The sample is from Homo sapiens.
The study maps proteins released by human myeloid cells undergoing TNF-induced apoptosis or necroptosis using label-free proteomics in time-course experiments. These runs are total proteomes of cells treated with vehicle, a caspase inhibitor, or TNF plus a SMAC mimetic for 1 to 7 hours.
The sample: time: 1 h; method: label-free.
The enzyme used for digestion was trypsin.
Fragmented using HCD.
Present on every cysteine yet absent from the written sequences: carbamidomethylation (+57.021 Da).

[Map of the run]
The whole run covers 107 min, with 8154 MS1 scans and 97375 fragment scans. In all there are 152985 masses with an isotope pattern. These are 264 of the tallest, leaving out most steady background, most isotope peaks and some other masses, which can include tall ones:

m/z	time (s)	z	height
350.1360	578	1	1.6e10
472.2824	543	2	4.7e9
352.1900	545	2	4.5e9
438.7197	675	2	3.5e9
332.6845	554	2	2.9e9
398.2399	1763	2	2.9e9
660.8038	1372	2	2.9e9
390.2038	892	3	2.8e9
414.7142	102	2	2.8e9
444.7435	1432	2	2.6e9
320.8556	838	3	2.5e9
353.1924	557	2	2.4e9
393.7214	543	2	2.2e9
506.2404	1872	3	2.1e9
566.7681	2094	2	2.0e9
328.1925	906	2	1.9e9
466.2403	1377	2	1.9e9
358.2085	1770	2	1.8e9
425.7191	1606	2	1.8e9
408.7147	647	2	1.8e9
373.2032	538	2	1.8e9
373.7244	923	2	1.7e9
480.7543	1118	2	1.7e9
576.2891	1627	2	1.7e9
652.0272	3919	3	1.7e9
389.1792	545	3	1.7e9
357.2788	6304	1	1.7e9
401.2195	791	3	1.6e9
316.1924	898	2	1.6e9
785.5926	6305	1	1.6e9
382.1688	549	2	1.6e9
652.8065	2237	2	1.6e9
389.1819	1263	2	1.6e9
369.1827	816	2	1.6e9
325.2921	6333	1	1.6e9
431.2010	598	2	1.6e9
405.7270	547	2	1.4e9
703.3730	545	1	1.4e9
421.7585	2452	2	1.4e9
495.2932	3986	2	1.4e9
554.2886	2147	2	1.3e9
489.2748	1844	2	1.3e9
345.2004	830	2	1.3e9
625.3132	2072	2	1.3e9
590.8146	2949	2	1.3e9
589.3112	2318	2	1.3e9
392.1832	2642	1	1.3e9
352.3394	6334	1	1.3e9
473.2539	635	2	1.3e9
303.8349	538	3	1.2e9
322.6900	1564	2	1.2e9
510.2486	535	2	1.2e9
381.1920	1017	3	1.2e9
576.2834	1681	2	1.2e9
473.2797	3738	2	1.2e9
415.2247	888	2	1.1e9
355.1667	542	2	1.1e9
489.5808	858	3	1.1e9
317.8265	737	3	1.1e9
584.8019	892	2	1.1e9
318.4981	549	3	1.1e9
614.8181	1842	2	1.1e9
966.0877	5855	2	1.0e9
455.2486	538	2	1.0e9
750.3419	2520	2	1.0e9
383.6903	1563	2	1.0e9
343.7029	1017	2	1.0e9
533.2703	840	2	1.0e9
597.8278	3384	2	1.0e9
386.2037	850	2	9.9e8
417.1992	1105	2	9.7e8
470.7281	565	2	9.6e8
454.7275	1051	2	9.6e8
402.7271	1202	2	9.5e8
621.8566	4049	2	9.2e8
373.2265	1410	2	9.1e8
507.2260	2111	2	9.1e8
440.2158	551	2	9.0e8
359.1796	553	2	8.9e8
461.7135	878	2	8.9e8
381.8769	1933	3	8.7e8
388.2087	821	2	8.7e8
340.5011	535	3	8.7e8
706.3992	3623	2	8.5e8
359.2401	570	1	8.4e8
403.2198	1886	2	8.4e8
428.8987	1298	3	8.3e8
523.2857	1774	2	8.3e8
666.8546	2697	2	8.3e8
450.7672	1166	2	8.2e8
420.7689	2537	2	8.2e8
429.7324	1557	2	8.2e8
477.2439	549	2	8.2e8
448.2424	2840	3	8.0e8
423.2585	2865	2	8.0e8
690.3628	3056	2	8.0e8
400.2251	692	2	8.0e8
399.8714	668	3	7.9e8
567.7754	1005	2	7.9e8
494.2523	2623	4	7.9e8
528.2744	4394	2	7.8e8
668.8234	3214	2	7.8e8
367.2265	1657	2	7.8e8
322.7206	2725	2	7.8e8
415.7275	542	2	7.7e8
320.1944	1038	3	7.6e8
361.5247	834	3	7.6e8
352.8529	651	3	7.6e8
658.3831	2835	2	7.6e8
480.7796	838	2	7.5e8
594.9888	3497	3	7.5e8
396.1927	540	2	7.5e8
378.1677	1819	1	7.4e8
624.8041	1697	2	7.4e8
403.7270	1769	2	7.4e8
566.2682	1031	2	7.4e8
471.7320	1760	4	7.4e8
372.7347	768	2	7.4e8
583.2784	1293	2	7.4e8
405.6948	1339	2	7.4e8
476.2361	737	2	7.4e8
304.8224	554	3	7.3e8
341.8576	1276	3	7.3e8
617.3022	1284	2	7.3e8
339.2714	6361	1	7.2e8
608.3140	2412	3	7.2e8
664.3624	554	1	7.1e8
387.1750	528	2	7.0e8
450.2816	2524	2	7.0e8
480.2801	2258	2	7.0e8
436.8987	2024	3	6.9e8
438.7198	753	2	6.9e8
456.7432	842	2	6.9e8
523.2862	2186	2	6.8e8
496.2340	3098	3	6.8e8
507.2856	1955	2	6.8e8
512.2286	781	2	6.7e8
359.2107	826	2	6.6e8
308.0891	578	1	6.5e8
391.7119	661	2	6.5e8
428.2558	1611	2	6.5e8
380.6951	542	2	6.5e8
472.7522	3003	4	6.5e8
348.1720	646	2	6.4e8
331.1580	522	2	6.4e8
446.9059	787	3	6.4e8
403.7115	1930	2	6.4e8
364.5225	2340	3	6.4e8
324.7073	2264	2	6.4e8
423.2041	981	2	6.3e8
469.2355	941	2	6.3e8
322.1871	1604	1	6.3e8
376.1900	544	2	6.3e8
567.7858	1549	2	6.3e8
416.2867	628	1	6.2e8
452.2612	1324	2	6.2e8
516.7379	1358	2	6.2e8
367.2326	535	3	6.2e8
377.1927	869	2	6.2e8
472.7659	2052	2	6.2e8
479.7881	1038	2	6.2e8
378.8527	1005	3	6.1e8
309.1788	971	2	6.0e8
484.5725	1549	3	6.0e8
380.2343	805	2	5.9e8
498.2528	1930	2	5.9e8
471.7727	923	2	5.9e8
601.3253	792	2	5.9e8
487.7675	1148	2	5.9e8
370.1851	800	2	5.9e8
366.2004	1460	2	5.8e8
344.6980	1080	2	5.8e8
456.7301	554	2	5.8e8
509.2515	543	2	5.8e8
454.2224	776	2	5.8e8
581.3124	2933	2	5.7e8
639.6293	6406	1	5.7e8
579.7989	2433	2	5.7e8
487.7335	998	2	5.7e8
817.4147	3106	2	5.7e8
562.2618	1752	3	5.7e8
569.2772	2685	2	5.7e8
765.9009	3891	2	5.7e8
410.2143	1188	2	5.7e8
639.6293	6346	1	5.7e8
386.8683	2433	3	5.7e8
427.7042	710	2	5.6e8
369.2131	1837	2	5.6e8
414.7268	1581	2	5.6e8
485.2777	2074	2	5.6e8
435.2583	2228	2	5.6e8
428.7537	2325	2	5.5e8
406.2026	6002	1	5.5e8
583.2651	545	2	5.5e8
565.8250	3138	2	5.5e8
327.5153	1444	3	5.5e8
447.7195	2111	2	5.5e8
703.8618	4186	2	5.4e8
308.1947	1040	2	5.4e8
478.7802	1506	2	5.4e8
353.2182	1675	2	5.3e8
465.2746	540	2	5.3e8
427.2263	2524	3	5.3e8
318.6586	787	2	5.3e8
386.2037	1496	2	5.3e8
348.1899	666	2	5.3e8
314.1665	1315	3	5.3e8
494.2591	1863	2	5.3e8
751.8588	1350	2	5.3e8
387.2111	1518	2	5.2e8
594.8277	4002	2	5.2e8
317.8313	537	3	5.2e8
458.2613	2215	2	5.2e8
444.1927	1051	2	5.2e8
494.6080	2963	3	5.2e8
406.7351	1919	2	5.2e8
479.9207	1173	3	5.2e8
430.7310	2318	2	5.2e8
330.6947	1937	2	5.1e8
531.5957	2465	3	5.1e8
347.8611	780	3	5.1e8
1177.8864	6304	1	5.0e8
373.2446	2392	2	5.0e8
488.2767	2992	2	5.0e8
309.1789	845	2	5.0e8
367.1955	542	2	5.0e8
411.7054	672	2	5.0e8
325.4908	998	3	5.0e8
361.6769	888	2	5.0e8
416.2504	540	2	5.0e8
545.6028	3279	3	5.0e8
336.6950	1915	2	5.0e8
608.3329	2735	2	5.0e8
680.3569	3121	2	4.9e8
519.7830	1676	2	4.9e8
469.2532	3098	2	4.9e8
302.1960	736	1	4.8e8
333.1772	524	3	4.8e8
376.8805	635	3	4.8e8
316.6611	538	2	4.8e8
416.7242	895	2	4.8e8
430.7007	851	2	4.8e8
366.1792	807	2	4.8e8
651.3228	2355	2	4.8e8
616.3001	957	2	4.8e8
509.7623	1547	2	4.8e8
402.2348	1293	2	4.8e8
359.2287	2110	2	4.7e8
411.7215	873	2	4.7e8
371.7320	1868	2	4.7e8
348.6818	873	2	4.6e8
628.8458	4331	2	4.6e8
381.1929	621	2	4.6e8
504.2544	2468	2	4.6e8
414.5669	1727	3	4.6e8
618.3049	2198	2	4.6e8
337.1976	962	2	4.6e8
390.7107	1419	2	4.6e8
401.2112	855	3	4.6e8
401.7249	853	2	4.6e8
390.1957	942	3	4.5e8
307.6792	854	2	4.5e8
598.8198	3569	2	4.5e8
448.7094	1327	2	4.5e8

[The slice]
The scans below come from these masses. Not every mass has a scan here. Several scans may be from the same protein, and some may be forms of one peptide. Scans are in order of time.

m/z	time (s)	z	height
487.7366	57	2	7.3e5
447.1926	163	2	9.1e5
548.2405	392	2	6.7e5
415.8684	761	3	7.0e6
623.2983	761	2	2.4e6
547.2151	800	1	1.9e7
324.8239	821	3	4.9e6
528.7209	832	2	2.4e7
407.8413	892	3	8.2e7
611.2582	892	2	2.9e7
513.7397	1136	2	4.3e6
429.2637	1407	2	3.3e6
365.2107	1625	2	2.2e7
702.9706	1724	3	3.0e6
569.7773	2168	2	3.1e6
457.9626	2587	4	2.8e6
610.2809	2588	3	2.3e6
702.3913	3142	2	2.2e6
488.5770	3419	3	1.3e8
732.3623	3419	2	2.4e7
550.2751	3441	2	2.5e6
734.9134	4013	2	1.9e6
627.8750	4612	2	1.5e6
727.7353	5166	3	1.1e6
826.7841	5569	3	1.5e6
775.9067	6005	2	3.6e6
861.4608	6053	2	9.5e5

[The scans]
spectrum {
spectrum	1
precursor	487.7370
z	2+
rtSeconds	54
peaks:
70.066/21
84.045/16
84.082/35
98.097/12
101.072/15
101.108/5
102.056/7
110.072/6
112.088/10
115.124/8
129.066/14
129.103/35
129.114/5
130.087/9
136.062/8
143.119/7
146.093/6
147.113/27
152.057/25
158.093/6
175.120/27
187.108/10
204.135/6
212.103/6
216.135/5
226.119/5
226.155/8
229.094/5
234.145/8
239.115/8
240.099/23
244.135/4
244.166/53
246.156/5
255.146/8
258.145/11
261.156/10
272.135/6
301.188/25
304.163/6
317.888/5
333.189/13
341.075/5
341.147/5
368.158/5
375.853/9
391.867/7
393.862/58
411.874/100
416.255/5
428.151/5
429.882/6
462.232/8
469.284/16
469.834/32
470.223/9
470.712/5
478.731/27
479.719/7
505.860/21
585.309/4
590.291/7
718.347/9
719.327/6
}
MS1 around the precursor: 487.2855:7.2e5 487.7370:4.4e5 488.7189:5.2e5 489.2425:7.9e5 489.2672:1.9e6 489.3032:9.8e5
Top candidate: QQQQESAR
Assignment confidence: 99%
Not ruled out: none
Source protein: Pre-mRNA-splicing regulator WTAP (WTAP, Q15007)
Ions assigned: E-H2O immonium at 84.05 | a1 at 101.07 | E immonium at 102.06 | R-NH3 immonium at 112.09 | R immonium at 129.11 | y1-NH3 at 158.09 | y1 at 175.12 | b2-H2O at 239.12 | b2-NH3 at 240.10 | y2 at 246.16 | y3 at 333.19 | b3-NH3 at 368.16 | y4 at 462.23 | precursor-H2O^2 at 478.73 | y5 at 590.29 | y6 at 718.35

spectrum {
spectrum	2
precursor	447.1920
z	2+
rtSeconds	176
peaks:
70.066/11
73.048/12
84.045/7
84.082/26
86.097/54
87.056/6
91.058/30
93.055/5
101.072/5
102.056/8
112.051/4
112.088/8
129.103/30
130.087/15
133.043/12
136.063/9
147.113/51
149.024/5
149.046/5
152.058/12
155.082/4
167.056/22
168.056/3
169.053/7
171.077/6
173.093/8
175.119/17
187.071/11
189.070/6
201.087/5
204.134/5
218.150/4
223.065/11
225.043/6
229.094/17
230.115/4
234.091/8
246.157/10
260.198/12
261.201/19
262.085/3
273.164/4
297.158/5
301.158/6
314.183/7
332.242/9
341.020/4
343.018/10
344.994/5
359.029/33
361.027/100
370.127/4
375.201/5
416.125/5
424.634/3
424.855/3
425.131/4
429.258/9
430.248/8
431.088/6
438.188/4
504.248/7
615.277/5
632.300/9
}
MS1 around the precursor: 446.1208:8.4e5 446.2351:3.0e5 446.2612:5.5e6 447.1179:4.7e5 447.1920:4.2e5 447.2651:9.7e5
Top candidate: CTQEEAR
Assignment confidence: 90%
Not ruled out: none
Source protein: Inorganic pyrophosphatase 2, mitochondrial (PPA2, Q9H2U2)
Ions assigned: E-H2O immonium at 84.05 | Q immonium at 101.07 | E immonium at 102.06 | R-NH3 immonium at 112.09 | a1 at 133.04 | y1 at 175.12 | a2 at 234.09 | y2 at 246.16 | b2 at 262.09 | y3 at 375.20 | precursor-H2O^2 at 438.19 | y4 at 504.25 | y5-NH3 at 615.28 | y5 at 632.30

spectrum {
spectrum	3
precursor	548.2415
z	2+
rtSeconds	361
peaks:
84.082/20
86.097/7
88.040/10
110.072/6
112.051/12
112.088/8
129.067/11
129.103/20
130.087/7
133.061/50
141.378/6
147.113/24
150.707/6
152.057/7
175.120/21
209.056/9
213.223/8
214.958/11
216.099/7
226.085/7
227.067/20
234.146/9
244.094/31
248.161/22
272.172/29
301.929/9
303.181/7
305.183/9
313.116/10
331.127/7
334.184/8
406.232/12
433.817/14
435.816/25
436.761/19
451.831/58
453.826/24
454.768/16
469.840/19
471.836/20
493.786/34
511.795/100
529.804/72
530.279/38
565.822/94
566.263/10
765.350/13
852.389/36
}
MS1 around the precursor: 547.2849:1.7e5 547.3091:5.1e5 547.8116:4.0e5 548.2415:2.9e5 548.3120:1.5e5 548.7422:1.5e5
Top candidate: DQSAQCTASK
Assignment confidence: 99%
Not ruled out: none
Source protein: E3 ubiquitin-protein ligase HUWE1 (HUWE1, Q7Z6Z7)
Ions assigned: K-NH3 immonium at 84.08 | a1 at 88.04 | y1-H2O at 129.10 | y1-NH3 at 130.09 | y1 at 147.11 | a2 at 216.10 | b2-H2O at 226.09 | b2-NH3 at 227.07 | y2 at 234.15 | b2 at 244.09 | y3 at 305.18 | b3-H2O at 313.12 | b3 at 331.13 | y4 at 406.23 | y5 at 566.26 | y7 at 765.35 | y8 at 852.39

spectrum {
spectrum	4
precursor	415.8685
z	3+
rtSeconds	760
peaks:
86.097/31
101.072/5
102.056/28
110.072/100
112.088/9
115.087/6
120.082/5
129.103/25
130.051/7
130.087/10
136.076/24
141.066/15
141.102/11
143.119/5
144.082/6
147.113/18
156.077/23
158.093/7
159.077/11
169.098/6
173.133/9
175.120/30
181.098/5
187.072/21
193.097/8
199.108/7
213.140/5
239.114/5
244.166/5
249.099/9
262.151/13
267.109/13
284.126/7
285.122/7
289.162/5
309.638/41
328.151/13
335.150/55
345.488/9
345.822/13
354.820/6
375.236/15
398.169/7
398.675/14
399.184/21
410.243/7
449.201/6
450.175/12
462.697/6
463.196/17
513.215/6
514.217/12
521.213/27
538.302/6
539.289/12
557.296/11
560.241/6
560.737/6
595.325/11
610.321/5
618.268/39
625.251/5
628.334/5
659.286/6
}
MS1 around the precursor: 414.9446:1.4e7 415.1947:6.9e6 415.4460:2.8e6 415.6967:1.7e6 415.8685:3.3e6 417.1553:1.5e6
Top candidate: KTPTEAPADCR
Assignment confidence: 99%
Not ruled out: none
Source protein: E3 ubiquitin-protein ligase HUWE1 (HUWE1, Q7Z6Z7)
Ions assigned: E immonium at 102.06 | R-NH3 immonium at 112.09 | y1-NH3 at 158.09 | y1 at 175.12 | int PAD at 284.13 | y5^2 at 309.64 | int PTE at 328.15 | y2 at 335.15 | b4-H2O at 410.24 | y3 at 450.18 | y4 at 521.21 | b5-H2O at 539.29 | b5 at 557.30 | b6-H2O at 610.32 | y5 at 618.27 | b6 at 628.33

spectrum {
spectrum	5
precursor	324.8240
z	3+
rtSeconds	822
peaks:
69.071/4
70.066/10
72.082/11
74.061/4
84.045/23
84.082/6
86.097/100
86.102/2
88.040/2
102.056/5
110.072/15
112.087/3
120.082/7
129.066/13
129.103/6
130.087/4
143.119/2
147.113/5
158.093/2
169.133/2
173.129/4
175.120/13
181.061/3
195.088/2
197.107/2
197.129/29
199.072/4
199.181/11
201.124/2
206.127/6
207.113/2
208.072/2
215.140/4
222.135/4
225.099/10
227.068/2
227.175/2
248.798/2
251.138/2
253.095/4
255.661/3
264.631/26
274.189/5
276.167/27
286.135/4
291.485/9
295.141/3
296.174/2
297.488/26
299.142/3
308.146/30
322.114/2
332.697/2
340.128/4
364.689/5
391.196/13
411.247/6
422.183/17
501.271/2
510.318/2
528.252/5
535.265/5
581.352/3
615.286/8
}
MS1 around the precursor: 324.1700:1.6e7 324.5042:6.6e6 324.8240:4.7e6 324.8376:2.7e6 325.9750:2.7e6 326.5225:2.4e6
Top candidate: EDM[+15.9949]AVHVR
Assignment confidence: 90%
Not ruled out: none
Source protein: E3 ubiquitin-protein ligase HUWE1 (HUWE1, Q7Z6Z7)
Ions assigned: V immonium at 72.08 | E-H2O immonium at 84.05 | D immonium at 88.04 | a1 at 102.06 | H immonium at 110.07 | R-NH3 immonium at 112.09 | y1-NH3 at 158.09 | y1 at 175.12 | y3^2 at 206.13 | b2-H2O at 227.07 | y4^2 at 255.66 | y2 at 274.19 | y3 at 411.25 | y4 at 510.32 | y5 at 581.35

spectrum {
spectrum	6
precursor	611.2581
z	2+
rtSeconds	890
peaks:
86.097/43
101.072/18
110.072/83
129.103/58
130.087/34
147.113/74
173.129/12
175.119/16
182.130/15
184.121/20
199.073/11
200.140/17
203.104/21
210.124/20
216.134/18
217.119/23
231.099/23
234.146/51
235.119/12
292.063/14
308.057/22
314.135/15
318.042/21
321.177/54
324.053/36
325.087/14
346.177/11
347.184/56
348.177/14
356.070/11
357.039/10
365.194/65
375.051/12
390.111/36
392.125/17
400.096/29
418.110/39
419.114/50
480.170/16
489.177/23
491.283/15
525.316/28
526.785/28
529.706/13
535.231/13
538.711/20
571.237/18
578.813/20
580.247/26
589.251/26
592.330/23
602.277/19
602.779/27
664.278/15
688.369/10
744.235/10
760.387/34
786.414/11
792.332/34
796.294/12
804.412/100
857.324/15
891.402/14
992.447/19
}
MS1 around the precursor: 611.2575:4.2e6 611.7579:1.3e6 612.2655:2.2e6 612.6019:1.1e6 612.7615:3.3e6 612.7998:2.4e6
Top candidate: QVHPDTGISSK with an iron(III) ion in place of three protons (+52.911 Da); the site is not settled
Assignment confidence: 90%
Not ruled out: none
Source protein: Histone H2B type 1-D (H2BC5, P58876) (or a close relative)
Ions assigned: L/I immonium at 86.10 | a1 at 101.07 | H immonium at 110.07 | y1-H2O at 129.10 | y1-NH3 at 130.09 | y1 at 147.11 | a2 at 200.14 | b2-H2O at 210.12 | y2-H2O at 216.13 | y2-NH3 at 217.12 | y2 at 234.15 | y3 at 321.18 | b3-H2O at 347.18 | b3 at 365.19 | y9-NH3^2 at 489.18 | y5 at 491.28 | y10-NH3^2 at 538.71 | y6 at 592.33 | y8 at 857.32

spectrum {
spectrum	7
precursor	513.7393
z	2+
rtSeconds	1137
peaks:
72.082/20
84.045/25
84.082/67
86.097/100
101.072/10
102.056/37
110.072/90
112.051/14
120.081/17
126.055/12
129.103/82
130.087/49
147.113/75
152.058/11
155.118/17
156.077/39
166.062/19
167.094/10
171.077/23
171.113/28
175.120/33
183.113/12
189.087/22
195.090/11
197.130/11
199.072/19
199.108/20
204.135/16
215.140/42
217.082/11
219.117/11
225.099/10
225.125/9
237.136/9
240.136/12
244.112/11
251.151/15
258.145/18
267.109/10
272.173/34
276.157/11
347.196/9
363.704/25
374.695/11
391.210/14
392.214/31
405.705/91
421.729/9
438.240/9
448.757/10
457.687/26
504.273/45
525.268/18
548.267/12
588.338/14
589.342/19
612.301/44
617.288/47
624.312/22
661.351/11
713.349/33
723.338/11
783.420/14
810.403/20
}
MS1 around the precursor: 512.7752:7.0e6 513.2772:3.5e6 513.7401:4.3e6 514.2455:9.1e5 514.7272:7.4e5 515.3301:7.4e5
Top candidate: ESPTSSSFGK
Assignment confidence: 99%
Not ruled out: none
Source protein: Zinc finger protein 318 (ZNF318, Q5VUA4)
Ions assigned: E-H2O immonium at 84.05 | K-NH3 immonium at 84.08 | a1 at 102.06 | F immonium at 120.08 | y1-H2O at 129.10 | y1-NH3 at 130.09 | y1 at 147.11 | a2 at 189.09 | b2-H2O at 199.07 | y2 at 204.14 | b2 at 217.08 | y8^2 at 405.71 | y4 at 438.24 | y5 at 525.27 | y6 at 612.30 | y7 at 713.35 | y8 at 810.40

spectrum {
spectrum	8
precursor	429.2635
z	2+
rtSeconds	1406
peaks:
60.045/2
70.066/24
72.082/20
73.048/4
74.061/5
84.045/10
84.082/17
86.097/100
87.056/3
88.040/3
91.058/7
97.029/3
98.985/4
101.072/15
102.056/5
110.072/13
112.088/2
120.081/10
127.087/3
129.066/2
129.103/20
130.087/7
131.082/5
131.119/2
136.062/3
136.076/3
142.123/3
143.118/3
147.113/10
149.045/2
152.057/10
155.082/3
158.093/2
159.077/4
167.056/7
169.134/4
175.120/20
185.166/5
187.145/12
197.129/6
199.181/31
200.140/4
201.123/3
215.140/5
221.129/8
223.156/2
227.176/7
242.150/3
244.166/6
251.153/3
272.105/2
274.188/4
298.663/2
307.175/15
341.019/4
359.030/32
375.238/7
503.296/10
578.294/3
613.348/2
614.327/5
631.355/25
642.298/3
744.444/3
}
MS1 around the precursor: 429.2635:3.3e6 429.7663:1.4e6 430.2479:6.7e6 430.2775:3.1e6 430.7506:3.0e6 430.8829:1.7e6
Top candidate: LLQQTVR
Assignment confidence: 95%
Not ruled out: none
Source protein: TBC1 domain family member 2B (TBC1D2B, Q9UPU7) (or a close relative)
Ions assigned: V immonium at 72.08 | T immonium at 74.06 | Q-NH3 immonium at 84.05 | L/I immonium at 86.10 | Q immonium at 101.07 | R-NH3 immonium at 112.09 | y1-NH3 at 158.09 | y1 at 175.12 | a2 at 199.18 | int TV at 201.12 | b2 at 227.18 | int LQ at 242.15 | y2 at 274.19 | y5-H2O^2 at 307.18 | y3 at 375.24 | y4 at 503.30 | y5-H2O at 613.35 | y5-NH3 at 614.33 | y5 at 631.36 | y6 at 744.44

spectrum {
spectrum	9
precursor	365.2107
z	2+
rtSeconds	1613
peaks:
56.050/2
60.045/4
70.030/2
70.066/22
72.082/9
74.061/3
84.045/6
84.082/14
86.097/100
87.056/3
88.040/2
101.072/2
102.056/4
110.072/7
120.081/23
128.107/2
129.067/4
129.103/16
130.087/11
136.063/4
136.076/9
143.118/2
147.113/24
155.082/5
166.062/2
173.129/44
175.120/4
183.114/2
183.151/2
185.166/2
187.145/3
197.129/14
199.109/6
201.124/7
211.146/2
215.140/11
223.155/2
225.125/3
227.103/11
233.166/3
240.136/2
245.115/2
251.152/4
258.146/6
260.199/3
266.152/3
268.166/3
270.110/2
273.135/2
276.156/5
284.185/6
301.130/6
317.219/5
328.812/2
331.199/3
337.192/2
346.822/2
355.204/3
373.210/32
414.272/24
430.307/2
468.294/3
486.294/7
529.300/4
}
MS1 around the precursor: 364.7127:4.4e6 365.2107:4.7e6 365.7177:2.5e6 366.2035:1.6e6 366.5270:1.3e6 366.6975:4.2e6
Top candidate: SIDPGLK
Assignment confidence: 95%
Not ruled out: none
Source protein: Condensin complex subunit 1 (NCAPD2, Q15021) (or a close relative)
Ions assigned: a1 at 60.05 | P immonium at 70.07 | K-NH3 immonium at 84.08 | L/I immonium at 86.10 | D immonium at 88.04 | y1-H2O at 129.10 | y1-NH3 at 130.09 | y1 at 147.11 | int PG at 155.08 | a2 at 173.13 | b2-H2O at 183.11 | b2 at 201.12 | y2 at 260.20 | int PGL at 268.17 | int DPG at 270.11 | y3 at 317.22 | y4 at 414.27 | y5 at 529.30

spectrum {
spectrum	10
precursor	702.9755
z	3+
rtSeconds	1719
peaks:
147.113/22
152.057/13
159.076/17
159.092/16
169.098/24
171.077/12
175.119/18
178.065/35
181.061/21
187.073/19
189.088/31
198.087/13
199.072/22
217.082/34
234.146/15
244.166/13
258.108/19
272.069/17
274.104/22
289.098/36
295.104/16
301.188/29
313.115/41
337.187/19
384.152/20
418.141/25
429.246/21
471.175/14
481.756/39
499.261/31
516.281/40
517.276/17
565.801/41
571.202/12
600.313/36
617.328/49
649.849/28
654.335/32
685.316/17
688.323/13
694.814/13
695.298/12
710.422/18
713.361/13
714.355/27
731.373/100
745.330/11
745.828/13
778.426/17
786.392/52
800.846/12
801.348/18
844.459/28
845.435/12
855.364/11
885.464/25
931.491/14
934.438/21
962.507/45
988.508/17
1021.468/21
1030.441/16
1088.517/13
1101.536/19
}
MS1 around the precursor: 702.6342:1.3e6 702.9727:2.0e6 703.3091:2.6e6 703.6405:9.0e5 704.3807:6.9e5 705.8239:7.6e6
Top candidate: SEGEGEAASADDGSLNTSGAGPK
Assignment confidence: 99%
Not ruled out: none
Source protein: BRISC and BRCA1-A complex member 1 (BABAM1, Q9NWV8)
Ions assigned: y1 at 147.11 | a2 at 189.09 | b2-H2O at 199.07 | b2 at 217.08 | y2 at 244.17 | int GEA at 258.11 | b3 at 274.10 | y3 at 301.19 | y5 at 429.25 | y6 at 516.28 | b6-H2O at 571.20 | y7 at 617.33 | y8-H2O at 713.36 | y8-NH3 at 714.36 | y8 at 731.37 | y9 at 844.46 | y10 at 931.49 | y11 at 988.51

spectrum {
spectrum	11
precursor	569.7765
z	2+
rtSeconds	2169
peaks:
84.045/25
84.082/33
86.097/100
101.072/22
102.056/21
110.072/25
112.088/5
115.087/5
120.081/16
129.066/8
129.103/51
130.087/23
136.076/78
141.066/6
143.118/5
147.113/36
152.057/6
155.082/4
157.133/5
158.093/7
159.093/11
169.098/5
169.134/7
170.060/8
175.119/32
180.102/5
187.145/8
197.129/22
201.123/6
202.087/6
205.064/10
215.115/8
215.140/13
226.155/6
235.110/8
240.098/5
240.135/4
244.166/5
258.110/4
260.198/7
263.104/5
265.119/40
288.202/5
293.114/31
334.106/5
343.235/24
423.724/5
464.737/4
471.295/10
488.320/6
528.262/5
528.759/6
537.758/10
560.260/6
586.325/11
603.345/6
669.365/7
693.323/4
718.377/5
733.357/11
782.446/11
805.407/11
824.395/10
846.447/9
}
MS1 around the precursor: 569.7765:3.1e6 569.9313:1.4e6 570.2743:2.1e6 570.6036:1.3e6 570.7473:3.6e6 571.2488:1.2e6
Top candidate: YEIM[+15.9949]DGAPVK
Assignment confidence: 99%
Not ruled out: none
Source protein: Vacuolar protein sorting-associated protein 26A (VPS26A, O75436)
Ions assigned: E-H2O immonium at 84.05 | K-NH3 immonium at 84.08 | L/I immonium at 86.10 | int GA-CO at 101.07 | E immonium at 102.06 | int GA at 129.07 | y1-H2O at 129.10 | y1-NH3 at 130.09 | Y immonium at 136.08 | y1 at 147.11 | int AP at 169.10 | int PV-CO at 169.13 | int PV at 197.13 | a2 at 265.12 | b2 at 293.11 | y3 at 343.24 | y8^2 at 423.72 | y5 at 471.30 | y6 at 586.33 | y7 at 733.36 | y8-CH4SO at 782.45 | y8 at 846.45

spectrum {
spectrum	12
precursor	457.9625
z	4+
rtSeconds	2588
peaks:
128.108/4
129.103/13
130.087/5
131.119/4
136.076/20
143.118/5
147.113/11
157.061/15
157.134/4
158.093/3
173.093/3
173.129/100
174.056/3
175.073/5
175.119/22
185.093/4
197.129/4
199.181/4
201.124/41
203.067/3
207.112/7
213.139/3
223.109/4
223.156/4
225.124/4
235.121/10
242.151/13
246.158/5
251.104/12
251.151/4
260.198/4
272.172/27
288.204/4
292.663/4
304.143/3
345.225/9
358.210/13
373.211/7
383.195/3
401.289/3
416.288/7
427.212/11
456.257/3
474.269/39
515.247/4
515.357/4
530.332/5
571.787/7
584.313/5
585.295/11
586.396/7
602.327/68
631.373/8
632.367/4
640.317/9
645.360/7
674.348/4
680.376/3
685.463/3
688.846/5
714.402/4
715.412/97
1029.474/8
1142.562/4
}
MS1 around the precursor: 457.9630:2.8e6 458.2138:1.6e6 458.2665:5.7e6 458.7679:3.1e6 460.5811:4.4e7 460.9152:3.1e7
Top candidate: SDYSPHISCHDELLR
Assignment confidence: 99%
Not ruled out: none
Source protein: Zinc finger protein 318 (ZNF318, Q5VUA4)
Ions assigned: Y immonium at 136.08 | y1-NH3 at 158.09 | a2 at 175.07 | y1 at 175.12 | b2 at 203.07 | y2 at 288.20 | y3 at 401.29 | y10^3 at 427.21 | y8^2 at 515.25 | y4 at 530.33 | y9^2 at 571.79 | y10^2 at 640.32 | y5 at 645.36 | y11^2 at 688.85 | y8 at 1029.47 | y9 at 1142.56

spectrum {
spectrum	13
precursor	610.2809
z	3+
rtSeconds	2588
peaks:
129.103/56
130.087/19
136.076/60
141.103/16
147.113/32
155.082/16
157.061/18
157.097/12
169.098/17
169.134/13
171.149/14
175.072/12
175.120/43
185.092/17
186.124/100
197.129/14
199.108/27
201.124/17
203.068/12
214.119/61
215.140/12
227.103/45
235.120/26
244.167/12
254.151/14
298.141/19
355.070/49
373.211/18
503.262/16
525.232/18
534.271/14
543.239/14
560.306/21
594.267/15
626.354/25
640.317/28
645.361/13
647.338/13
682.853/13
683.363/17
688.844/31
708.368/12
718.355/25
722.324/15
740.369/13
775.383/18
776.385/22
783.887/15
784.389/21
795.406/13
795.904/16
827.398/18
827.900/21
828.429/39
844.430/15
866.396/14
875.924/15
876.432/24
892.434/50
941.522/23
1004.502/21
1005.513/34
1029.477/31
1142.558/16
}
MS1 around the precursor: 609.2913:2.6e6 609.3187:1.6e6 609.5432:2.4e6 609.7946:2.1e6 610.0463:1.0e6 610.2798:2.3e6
Same neutral mass as scan 12, at another charge and at about the same time. The peaks in common include scan 12's b2, y1, y5, y8, y9, y10^2 and y11^2.
Top candidate: SDYSPHISCHDELLR
Assignment confidence: 99%
Not ruled out: none
Source protein: Zinc finger protein 318 (ZNF318, Q5VUA4)
Ions assigned: Y immonium at 136.08 | a2 at 175.07 | y1 at 175.12 | b2 at 203.07 | y10^2 at 640.32 | y5 at 645.36 | y11^2 at 688.84 | y8 at 1029.48 | y9 at 1142.56

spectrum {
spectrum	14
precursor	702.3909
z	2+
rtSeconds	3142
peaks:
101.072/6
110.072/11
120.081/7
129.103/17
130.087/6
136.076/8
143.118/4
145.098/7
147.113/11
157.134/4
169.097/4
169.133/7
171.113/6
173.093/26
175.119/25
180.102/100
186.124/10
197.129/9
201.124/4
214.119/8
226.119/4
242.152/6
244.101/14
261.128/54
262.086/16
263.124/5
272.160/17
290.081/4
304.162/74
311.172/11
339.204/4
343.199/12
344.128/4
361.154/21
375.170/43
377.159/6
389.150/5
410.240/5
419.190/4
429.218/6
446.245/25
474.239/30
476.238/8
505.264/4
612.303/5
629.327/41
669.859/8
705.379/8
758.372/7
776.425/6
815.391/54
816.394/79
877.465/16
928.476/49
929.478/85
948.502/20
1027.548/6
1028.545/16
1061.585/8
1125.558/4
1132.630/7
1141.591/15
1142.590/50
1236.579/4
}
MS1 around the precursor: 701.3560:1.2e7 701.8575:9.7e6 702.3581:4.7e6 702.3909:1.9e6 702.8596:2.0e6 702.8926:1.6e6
Top candidate: TAVALATASLQTEK
Assignment confidence: 90%
Not ruled out: none
Source protein: GA-binding protein alpha chain (GABPA, Q06546)
Ions assigned: Q immonium at 101.07 | y1-H2O at 129.10 | y1-NH3 at 130.09 | a2 at 145.10 | y1 at 147.11 | b2 at 173.09 | b3 at 272.16 | b4 at 343.20 | y4 at 505.26 | y6 at 705.38 | y7 at 776.43 | y8 at 877.47 | y9 at 948.50 | y10 at 1061.59 | y11 at 1132.63

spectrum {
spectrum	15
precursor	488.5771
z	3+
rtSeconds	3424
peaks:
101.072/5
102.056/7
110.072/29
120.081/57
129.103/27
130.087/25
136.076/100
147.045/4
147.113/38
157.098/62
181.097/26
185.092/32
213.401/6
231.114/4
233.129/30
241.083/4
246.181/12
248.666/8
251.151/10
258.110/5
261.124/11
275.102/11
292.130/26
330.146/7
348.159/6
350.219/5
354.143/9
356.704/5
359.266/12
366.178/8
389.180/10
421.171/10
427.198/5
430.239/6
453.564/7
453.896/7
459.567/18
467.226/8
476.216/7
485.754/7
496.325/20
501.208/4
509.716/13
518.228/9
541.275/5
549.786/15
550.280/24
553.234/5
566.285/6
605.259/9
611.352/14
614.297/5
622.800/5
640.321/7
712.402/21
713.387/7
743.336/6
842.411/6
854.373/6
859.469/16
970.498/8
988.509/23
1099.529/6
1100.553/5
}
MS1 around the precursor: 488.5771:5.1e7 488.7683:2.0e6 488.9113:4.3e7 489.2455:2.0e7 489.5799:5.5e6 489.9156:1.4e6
Top candidate: SPYQEFTDHLVK
Assignment confidence: 99%
Not ruled out: none
Source protein: Small ribosomal subunit protein uS5 (RPS2, P15880)
Ions assigned: Q immonium at 101.07 | E immonium at 102.06 | H immonium at 110.07 | F immonium at 120.08 | y1-H2O at 129.10 | y1-NH3 at 130.09 | Y immonium at 136.08 | y1 at 147.11 | a2 at 157.10 | b2 at 185.09 | int PY-CO at 233.13 | y2 at 246.18 | y4^2 at 248.67 | int HL at 251.15 | int QE at 258.11 | int PY at 261.12 | int YQ at 292.13 | b3-H2O at 330.15 | b3 at 348.16 | int HLV at 350.22 | int TDH at 354.14 | y6^2 at 356.70 | y3 at 359.27 | int DHL at 366.18 | int PYQ at 389.18 | int YQE at 421.17 | y7^2 at 430.24 | y11^3 at 459.57 | int TDHL at 467.23 | b4 at 476.22 | y8-H2O^2 at 485.75 | y4 at 496.33 | int FTDH at 501.21 | int PYQE at 518.23 | y9-H2O^2 at 549.79 | y9-NH3^2 at 550.28 | b9^2 at 553.23 | b5 at 605.26 | y5 at 611.35 | y10^2 at 640.32 | y6 at 712.40 | y7 at 859.47 | y8-H2O at 970.50 | y8 at 988.51

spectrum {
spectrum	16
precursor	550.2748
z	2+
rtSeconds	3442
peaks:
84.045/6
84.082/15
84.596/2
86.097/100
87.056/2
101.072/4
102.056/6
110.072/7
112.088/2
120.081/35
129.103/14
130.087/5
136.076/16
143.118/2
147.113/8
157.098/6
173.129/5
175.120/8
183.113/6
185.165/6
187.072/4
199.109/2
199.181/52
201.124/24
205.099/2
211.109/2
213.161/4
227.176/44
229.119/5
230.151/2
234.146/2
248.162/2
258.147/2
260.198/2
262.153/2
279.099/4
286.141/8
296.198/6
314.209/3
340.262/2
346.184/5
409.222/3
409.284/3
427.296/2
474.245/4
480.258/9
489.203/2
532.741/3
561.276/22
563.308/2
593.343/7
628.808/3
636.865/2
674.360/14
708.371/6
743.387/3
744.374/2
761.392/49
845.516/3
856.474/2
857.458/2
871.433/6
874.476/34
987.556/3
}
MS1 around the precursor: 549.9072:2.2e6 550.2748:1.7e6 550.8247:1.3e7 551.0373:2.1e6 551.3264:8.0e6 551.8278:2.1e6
Top candidate: EVYDIAFSR
Assignment confidence: 99%
Not ruled out: none
Source protein: DDB1- and CUL4-associated factor 7 (DCAF7, P61962)
Ions assigned: E-H2O immonium at 84.05 | L/I immonium at 86.10 | a1 at 102.06 | R-NH3 immonium at 112.09 | F immonium at 120.08 | Y immonium at 136.08 | y1 at 175.12 | a2 at 201.12 | b2-H2O at 211.11 | b2 at 229.12 | y2 at 262.15 | y3 at 409.22 | y4 at 480.26 | b4-H2O at 489.20 | y5 at 593.34 | y6 at 708.37 | y7 at 871.43

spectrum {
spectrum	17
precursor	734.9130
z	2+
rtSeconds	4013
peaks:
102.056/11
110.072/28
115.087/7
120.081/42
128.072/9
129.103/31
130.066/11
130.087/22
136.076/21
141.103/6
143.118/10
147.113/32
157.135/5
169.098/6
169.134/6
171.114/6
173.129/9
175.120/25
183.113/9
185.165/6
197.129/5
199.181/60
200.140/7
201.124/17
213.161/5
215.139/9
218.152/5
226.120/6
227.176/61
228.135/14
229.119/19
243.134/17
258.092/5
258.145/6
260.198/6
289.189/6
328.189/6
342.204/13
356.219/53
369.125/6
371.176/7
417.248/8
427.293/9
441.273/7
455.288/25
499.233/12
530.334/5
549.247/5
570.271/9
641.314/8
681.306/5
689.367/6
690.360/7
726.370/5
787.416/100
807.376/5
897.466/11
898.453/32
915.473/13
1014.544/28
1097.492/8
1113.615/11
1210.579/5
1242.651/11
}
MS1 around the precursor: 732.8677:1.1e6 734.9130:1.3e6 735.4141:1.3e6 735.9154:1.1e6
Top candidate: LLEVVQPCLQAAK
Assignment confidence: 99%
Not ruled out: none
Source protein: E3 ubiquitin-protein ligase HUWE1 (HUWE1, Q7Z6Z7)
Ions assigned: E immonium at 102.06 | y1-H2O at 129.10 | y1-NH3 at 130.09 | y1 at 147.11 | a2 at 199.18 | y2-H2O at 200.14 | y2-NH3 at 201.12 | int LE-CO at 215.14 | y2 at 218.15 | int QP at 226.12 | b2 at 227.18 | int VQ at 228.14 | int EV at 229.12 | int LE at 243.13 | int PC at 258.09 | y3 at 289.19 | int EVV at 328.19 | int LEV at 342.20 | b3 at 356.22 | int PCL at 371.18 | y4 at 417.25 | a4 at 427.29 | int LEVV at 441.27 | b4 at 455.29 | int QPCL at 499.23 | y5 at 530.33 | int PCLQA at 570.27 | int PCLQAA at 641.31 | y6 at 690.36 | y7 at 787.42 | y8-NH3 at 898.45 | y8 at 915.47 | y9 at 1014.54 | y10 at 1113.62 | y11 at 1242.65

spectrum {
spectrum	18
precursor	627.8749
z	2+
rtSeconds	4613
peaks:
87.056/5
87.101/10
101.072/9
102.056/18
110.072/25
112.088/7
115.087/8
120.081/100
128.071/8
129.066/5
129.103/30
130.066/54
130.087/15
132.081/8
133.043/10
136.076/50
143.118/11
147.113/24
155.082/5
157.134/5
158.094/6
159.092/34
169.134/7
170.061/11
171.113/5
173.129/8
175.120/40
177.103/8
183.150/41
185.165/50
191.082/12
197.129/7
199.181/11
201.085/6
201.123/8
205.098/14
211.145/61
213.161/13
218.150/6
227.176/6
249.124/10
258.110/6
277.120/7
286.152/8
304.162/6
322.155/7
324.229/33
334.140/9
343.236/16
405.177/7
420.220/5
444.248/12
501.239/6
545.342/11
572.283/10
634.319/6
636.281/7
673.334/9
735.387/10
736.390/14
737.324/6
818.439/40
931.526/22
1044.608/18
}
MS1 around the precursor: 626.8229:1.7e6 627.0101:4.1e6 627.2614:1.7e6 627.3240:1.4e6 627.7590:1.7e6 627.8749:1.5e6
Top candidate: PLLIGTDVSLAR
Assignment confidence: 85%
Not ruled out: none
Source protein: DDB1- and CUL4-associated factor 1 (DCAF1, Q9Y4B6)
Ions assigned: R-NH3 immonium at 112.09 | y1-NH3 at 158.09 | y1 at 175.12 | a2 at 183.15 | b2 at 211.15 | b3 at 324.23 | y5 at 545.34 | y8 at 818.44 | y9 at 931.53 | y10 at 1044.61

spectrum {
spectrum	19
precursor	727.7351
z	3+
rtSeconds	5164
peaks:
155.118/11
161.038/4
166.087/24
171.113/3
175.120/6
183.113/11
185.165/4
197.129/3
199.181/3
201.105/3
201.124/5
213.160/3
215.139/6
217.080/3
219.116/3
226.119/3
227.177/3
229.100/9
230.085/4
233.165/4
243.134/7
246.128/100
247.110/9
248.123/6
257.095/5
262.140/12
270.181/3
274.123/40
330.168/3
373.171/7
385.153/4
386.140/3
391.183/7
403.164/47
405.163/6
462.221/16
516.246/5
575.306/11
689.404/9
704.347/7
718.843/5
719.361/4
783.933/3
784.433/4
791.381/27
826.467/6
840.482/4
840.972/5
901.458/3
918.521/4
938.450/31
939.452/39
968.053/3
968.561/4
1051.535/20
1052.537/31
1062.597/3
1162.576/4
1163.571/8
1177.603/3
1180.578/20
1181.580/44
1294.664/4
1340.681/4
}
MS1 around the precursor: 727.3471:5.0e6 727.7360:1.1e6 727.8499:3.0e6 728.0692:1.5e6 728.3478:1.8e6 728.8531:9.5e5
Top candidate: VM[+15.9949]VGVIILYDHVHPVGAFAK
Assignment confidence: 90%
Not ruled out: none
Source protein: CYFIP-related Rac1 interactor B (CYRIB, Q9NUQ9)
Ions assigned: y3^2 at 183.11 | y2-NH3 at 201.12 | a2 at 219.12 | b2-H2O at 229.10 | b2 at 247.11 | y7 at 689.40 | y14^2 at 783.93 | y14^2 M+1 at 784.43 | y8 at 826.47 | y15^2 at 840.48 | y17^2 at 918.52 | y18^2 at 968.05 | y18^2 M+1 at 968.56 | y10 at 1062.60 | y11 at 1177.60 | y12 at 1340.68
Probably co-isolated: CLELFSELAEDK (2+, m/z 727.35): y2 at 262.14 | b2 at 274.12 | y3 at 391.18 | y4 at 462.22 | y5 at 575.31 | y7 at 791.38 | y8 at 938.45 | y9 at 1051.54 | y10 at 1180.58

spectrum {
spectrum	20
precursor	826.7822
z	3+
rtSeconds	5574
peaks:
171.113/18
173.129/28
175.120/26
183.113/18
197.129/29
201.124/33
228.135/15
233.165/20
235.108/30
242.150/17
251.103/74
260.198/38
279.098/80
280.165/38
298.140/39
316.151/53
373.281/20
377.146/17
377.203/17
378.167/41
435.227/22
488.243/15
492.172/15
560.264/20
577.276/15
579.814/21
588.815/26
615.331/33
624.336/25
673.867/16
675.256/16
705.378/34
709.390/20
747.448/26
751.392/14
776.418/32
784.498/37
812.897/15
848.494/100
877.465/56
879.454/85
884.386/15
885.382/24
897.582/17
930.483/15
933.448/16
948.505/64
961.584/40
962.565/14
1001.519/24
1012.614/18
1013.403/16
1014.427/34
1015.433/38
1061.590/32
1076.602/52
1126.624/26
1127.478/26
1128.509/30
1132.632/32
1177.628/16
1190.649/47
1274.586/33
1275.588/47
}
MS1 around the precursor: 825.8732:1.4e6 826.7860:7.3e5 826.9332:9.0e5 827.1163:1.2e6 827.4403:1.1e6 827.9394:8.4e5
Against scan 14, this peptide measures about 1074.56 Da heavier. Shared peaks include scan 14's y6, y7, y8, y9, y10 and y11.
Top candidate: MQLHGIAQPVTAVALATASLQTEK
Assignment confidence: 90%
Not ruled out: none
Source protein: GA-binding protein alpha chain (GABPA, Q06546)
Ions assigned: int GIA at 242.15 | y3 at 377.20 | y4-NH3 at 488.24 | b11-H2O^2 at 579.81 | b11^2 at 588.82 | b12-H2O^2 at 615.33 | b12^2 at 624.34 | b13^2 at 673.87 | y6 at 705.38 | b14^2 at 709.39 | b7 at 751.39 | y7 at 776.42 | y8 at 877.47 | b8 at 879.45 | y9-H2O at 930.48 | y9 at 948.51 | y10 at 1061.59 | y11 at 1132.63
Probably co-isolated: LSDFNDITNM[+15.9949]LLLK (2+, m/z 826.94): b2 at 201.12 | y2 at 260.20 | b3 at 316.15 | y3 at 373.28 | y6 at 747.45 | y7 at 848.49 | y8 at 961.58 | y9 at 1076.60 | y10 at 1190.65

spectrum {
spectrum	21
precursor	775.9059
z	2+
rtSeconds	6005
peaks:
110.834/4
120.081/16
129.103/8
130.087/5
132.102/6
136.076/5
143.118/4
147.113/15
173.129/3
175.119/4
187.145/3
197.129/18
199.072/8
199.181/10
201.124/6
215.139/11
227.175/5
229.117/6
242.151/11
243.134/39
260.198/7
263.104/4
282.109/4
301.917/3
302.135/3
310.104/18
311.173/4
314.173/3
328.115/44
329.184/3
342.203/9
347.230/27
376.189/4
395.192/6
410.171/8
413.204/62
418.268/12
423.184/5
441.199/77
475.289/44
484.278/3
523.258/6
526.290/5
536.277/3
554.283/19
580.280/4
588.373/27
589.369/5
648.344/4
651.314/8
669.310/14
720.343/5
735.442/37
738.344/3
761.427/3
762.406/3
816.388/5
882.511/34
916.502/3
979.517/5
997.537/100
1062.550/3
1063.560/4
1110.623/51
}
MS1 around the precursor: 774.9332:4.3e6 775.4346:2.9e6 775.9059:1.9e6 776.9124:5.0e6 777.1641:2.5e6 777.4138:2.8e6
Top candidate: ES[-18.0106]EIIDFFLGASLK
Assignment confidence: 35%
Not ruled out: ESE[-18.0106]IIDFFLGASLK (30%); E[-18.0106]SEIIDFFLGASLK (25%)
Source protein: Small ribosomal subunit protein uS5 (RPS2, P15880)
Ions assigned under the best match: F immonium at 120.08 | y1-H2O at 129.10 | y1-NH3 at 130.09 | y1 at 147.11 | int SL-CO at 173.13 | b2 at 199.07 | int II-CO at 199.18 | int SL at 201.12 | int EI-CO at 215.14 | int II at 227.18 | int ID at 229.12 | int LGA at 242.15 | int EI at 243.13 | y2 at 260.20 | int DF at 263.10 | b3-H2O at 310.10 | b3 at 328.12 | int LGAS at 329.18 | int IID at 342.20 | y3 at 347.23 | int IDF at 376.19 | int DFF at 410.17 | a4 at 413.20 | y4 at 418.27 | b4-H2O at 423.18 | b4 at 441.20 | y5 at 475.29 | int IDFF at 523.26 | a5 at 526.29 | b5-H2O at 536.28 | b5 at 554.28 | y6 at 588.37 | b6 at 669.31 | y7 at 735.44 | y8 at 882.51 | y9 at 997.54 | y10 at 1110.62

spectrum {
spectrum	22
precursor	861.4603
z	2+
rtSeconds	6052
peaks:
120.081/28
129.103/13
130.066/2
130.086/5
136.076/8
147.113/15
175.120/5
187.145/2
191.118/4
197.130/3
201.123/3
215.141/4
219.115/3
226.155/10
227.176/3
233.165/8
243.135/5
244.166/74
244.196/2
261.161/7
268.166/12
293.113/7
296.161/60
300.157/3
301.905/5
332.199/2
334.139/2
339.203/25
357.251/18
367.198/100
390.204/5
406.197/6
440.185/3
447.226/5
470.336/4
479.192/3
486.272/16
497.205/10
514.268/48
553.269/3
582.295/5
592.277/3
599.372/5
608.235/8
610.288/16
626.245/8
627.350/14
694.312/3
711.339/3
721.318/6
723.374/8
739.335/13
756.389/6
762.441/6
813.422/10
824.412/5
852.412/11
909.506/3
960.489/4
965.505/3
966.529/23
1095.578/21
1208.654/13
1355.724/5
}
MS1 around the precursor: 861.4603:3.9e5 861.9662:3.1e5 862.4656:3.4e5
Top candidate: [-17.0265]-QLAAFLEGFYEIIPK
Assignment confidence: 99%
Not ruled out: none
Source protein: E3 ubiquitin-protein ligase HUWE1 (HUWE1, Q7Z6Z7)
Ions assigned: F immonium at 120.08 | y1-H2O at 129.10 | y1-NH3 at 130.09 | Y immonium at 136.08 | y1 at 147.11 | int AF-CO at 191.12 | a2 at 197.13 | int LE-CO at 215.14 | int AF at 219.12 | y2-H2O at 226.16 | int II at 227.18 | int FL-CO at 233.17 | int LE at 243.14 | y2 at 244.17 | int FL at 261.16 | a3 at 268.17 | int YE at 293.11 | b3 at 296.16 | int LEG at 300.16 | int AFL at 332.20 | int EGF at 334.14 | a4 at 339.20 | y3 at 357.25 | b4 at 367.20 | int FLE at 390.20 | int YEI at 406.20 | int FYE at 440.19 | int FLEG at 447.23 | y4 at 470.34 | a5 at 486.27 | int EGFY at 497.21 | b5 at 514.27 | int FYEI at 553.27 | y5 at 599.37 | b6 at 627.35 | b7 at 756.39 | y6 at 762.44 | b8 at 813.42 | y7 at 909.51 | b9 at 960.49 | y8 at 966.53 | y9 at 1095.58 | y10 at 1208.65 | y11 at 1355.72

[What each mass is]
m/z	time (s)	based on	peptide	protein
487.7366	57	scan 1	QQQQESAR	WTAP
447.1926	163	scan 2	CTQEEAR	PPA2
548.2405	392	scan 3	DQSAQCTASK	HUWE1
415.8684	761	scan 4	KTPTEAPADCR	HUWE1
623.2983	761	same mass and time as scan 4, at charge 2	KTPTEAPADCR	HUWE1
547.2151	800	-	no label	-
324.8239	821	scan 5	EDM[+15.9949]AVHVR	HUWE1
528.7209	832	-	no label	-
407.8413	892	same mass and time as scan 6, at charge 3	QVHPDTGISSK with an iron(III) ion in place of three protons (+52.911 Da); the site is not settled	H2BC5 (or a close relative)
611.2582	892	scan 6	QVHPDTGISSK + an iron(III) ion in place of three protons (+52.911 Da) (site open)	H2BC5 (or a close relative)
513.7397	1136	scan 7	ESPTSSSFGK	ZNF318
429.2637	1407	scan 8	LLQQTVR	TBC1D2B (or a close relative)
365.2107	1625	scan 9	SIDPGLK	NCAPD2 (or a close relative)
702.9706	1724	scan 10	SEGEGEAASADDGSLNTSGAGPK	BABAM1
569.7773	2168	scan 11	YEIM[+15.9949]DGAPVK	VPS26A
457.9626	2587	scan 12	SDYSPHISCHDELLR	ZNF318
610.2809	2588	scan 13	SDYSPHISCHDELLR	ZNF318
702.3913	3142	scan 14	TAVALATASLQTEK	GABPA
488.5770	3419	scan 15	SPYQEFTDHLVK	RPS2
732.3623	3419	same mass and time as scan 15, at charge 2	SPYQEFTDHLVK	RPS2
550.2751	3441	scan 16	EVYDIAFSR	DCAF7
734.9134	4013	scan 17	LLEVVQPCLQAAK	HUWE1
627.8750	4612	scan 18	PLLIGTDVSLAR	DCAF1
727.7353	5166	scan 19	VM[+15.9949]VGVIILYDHVHPVGAFAK	CYRIB
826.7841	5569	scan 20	MQLHGIAQPVTAVALATASLQTEK	GABPA
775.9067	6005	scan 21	ES[-18.0106]EIIDFFLGASLK (site uncertain)	RPS2
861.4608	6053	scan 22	[-17.0265]-QLAAFLEGFYEIIPK	HUWE1

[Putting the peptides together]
- Scans 3, 4, 5, 17 and 22: 5 peptides of E3 ubiquitin-protein ligase HUWE1 (HUWE1, Q7Z6Z7). These scans cover residues 10-20, 1560-1572, 2716-2725, 4015-4022 and 4222-4236 of its 4374 residues.
- Scans 7, 12 and 13: 2 peptides of Zinc finger protein 318 (ZNF318, Q5VUA4). These scans cover residues 234-248 and 1266-1275 of its 2279 residues.
- Scans 14 and 20: 2 peptides of GA-binding protein alpha chain (GABPA, Q06546). These scans cover residues 429-452 of its 454 residues.
- Scans 15 and 21: 2 peptides of Small ribosomal subunit protein uS5 (RPS2, P15880). These scans cover residues 90-103 and 264-275 of its 293 residues.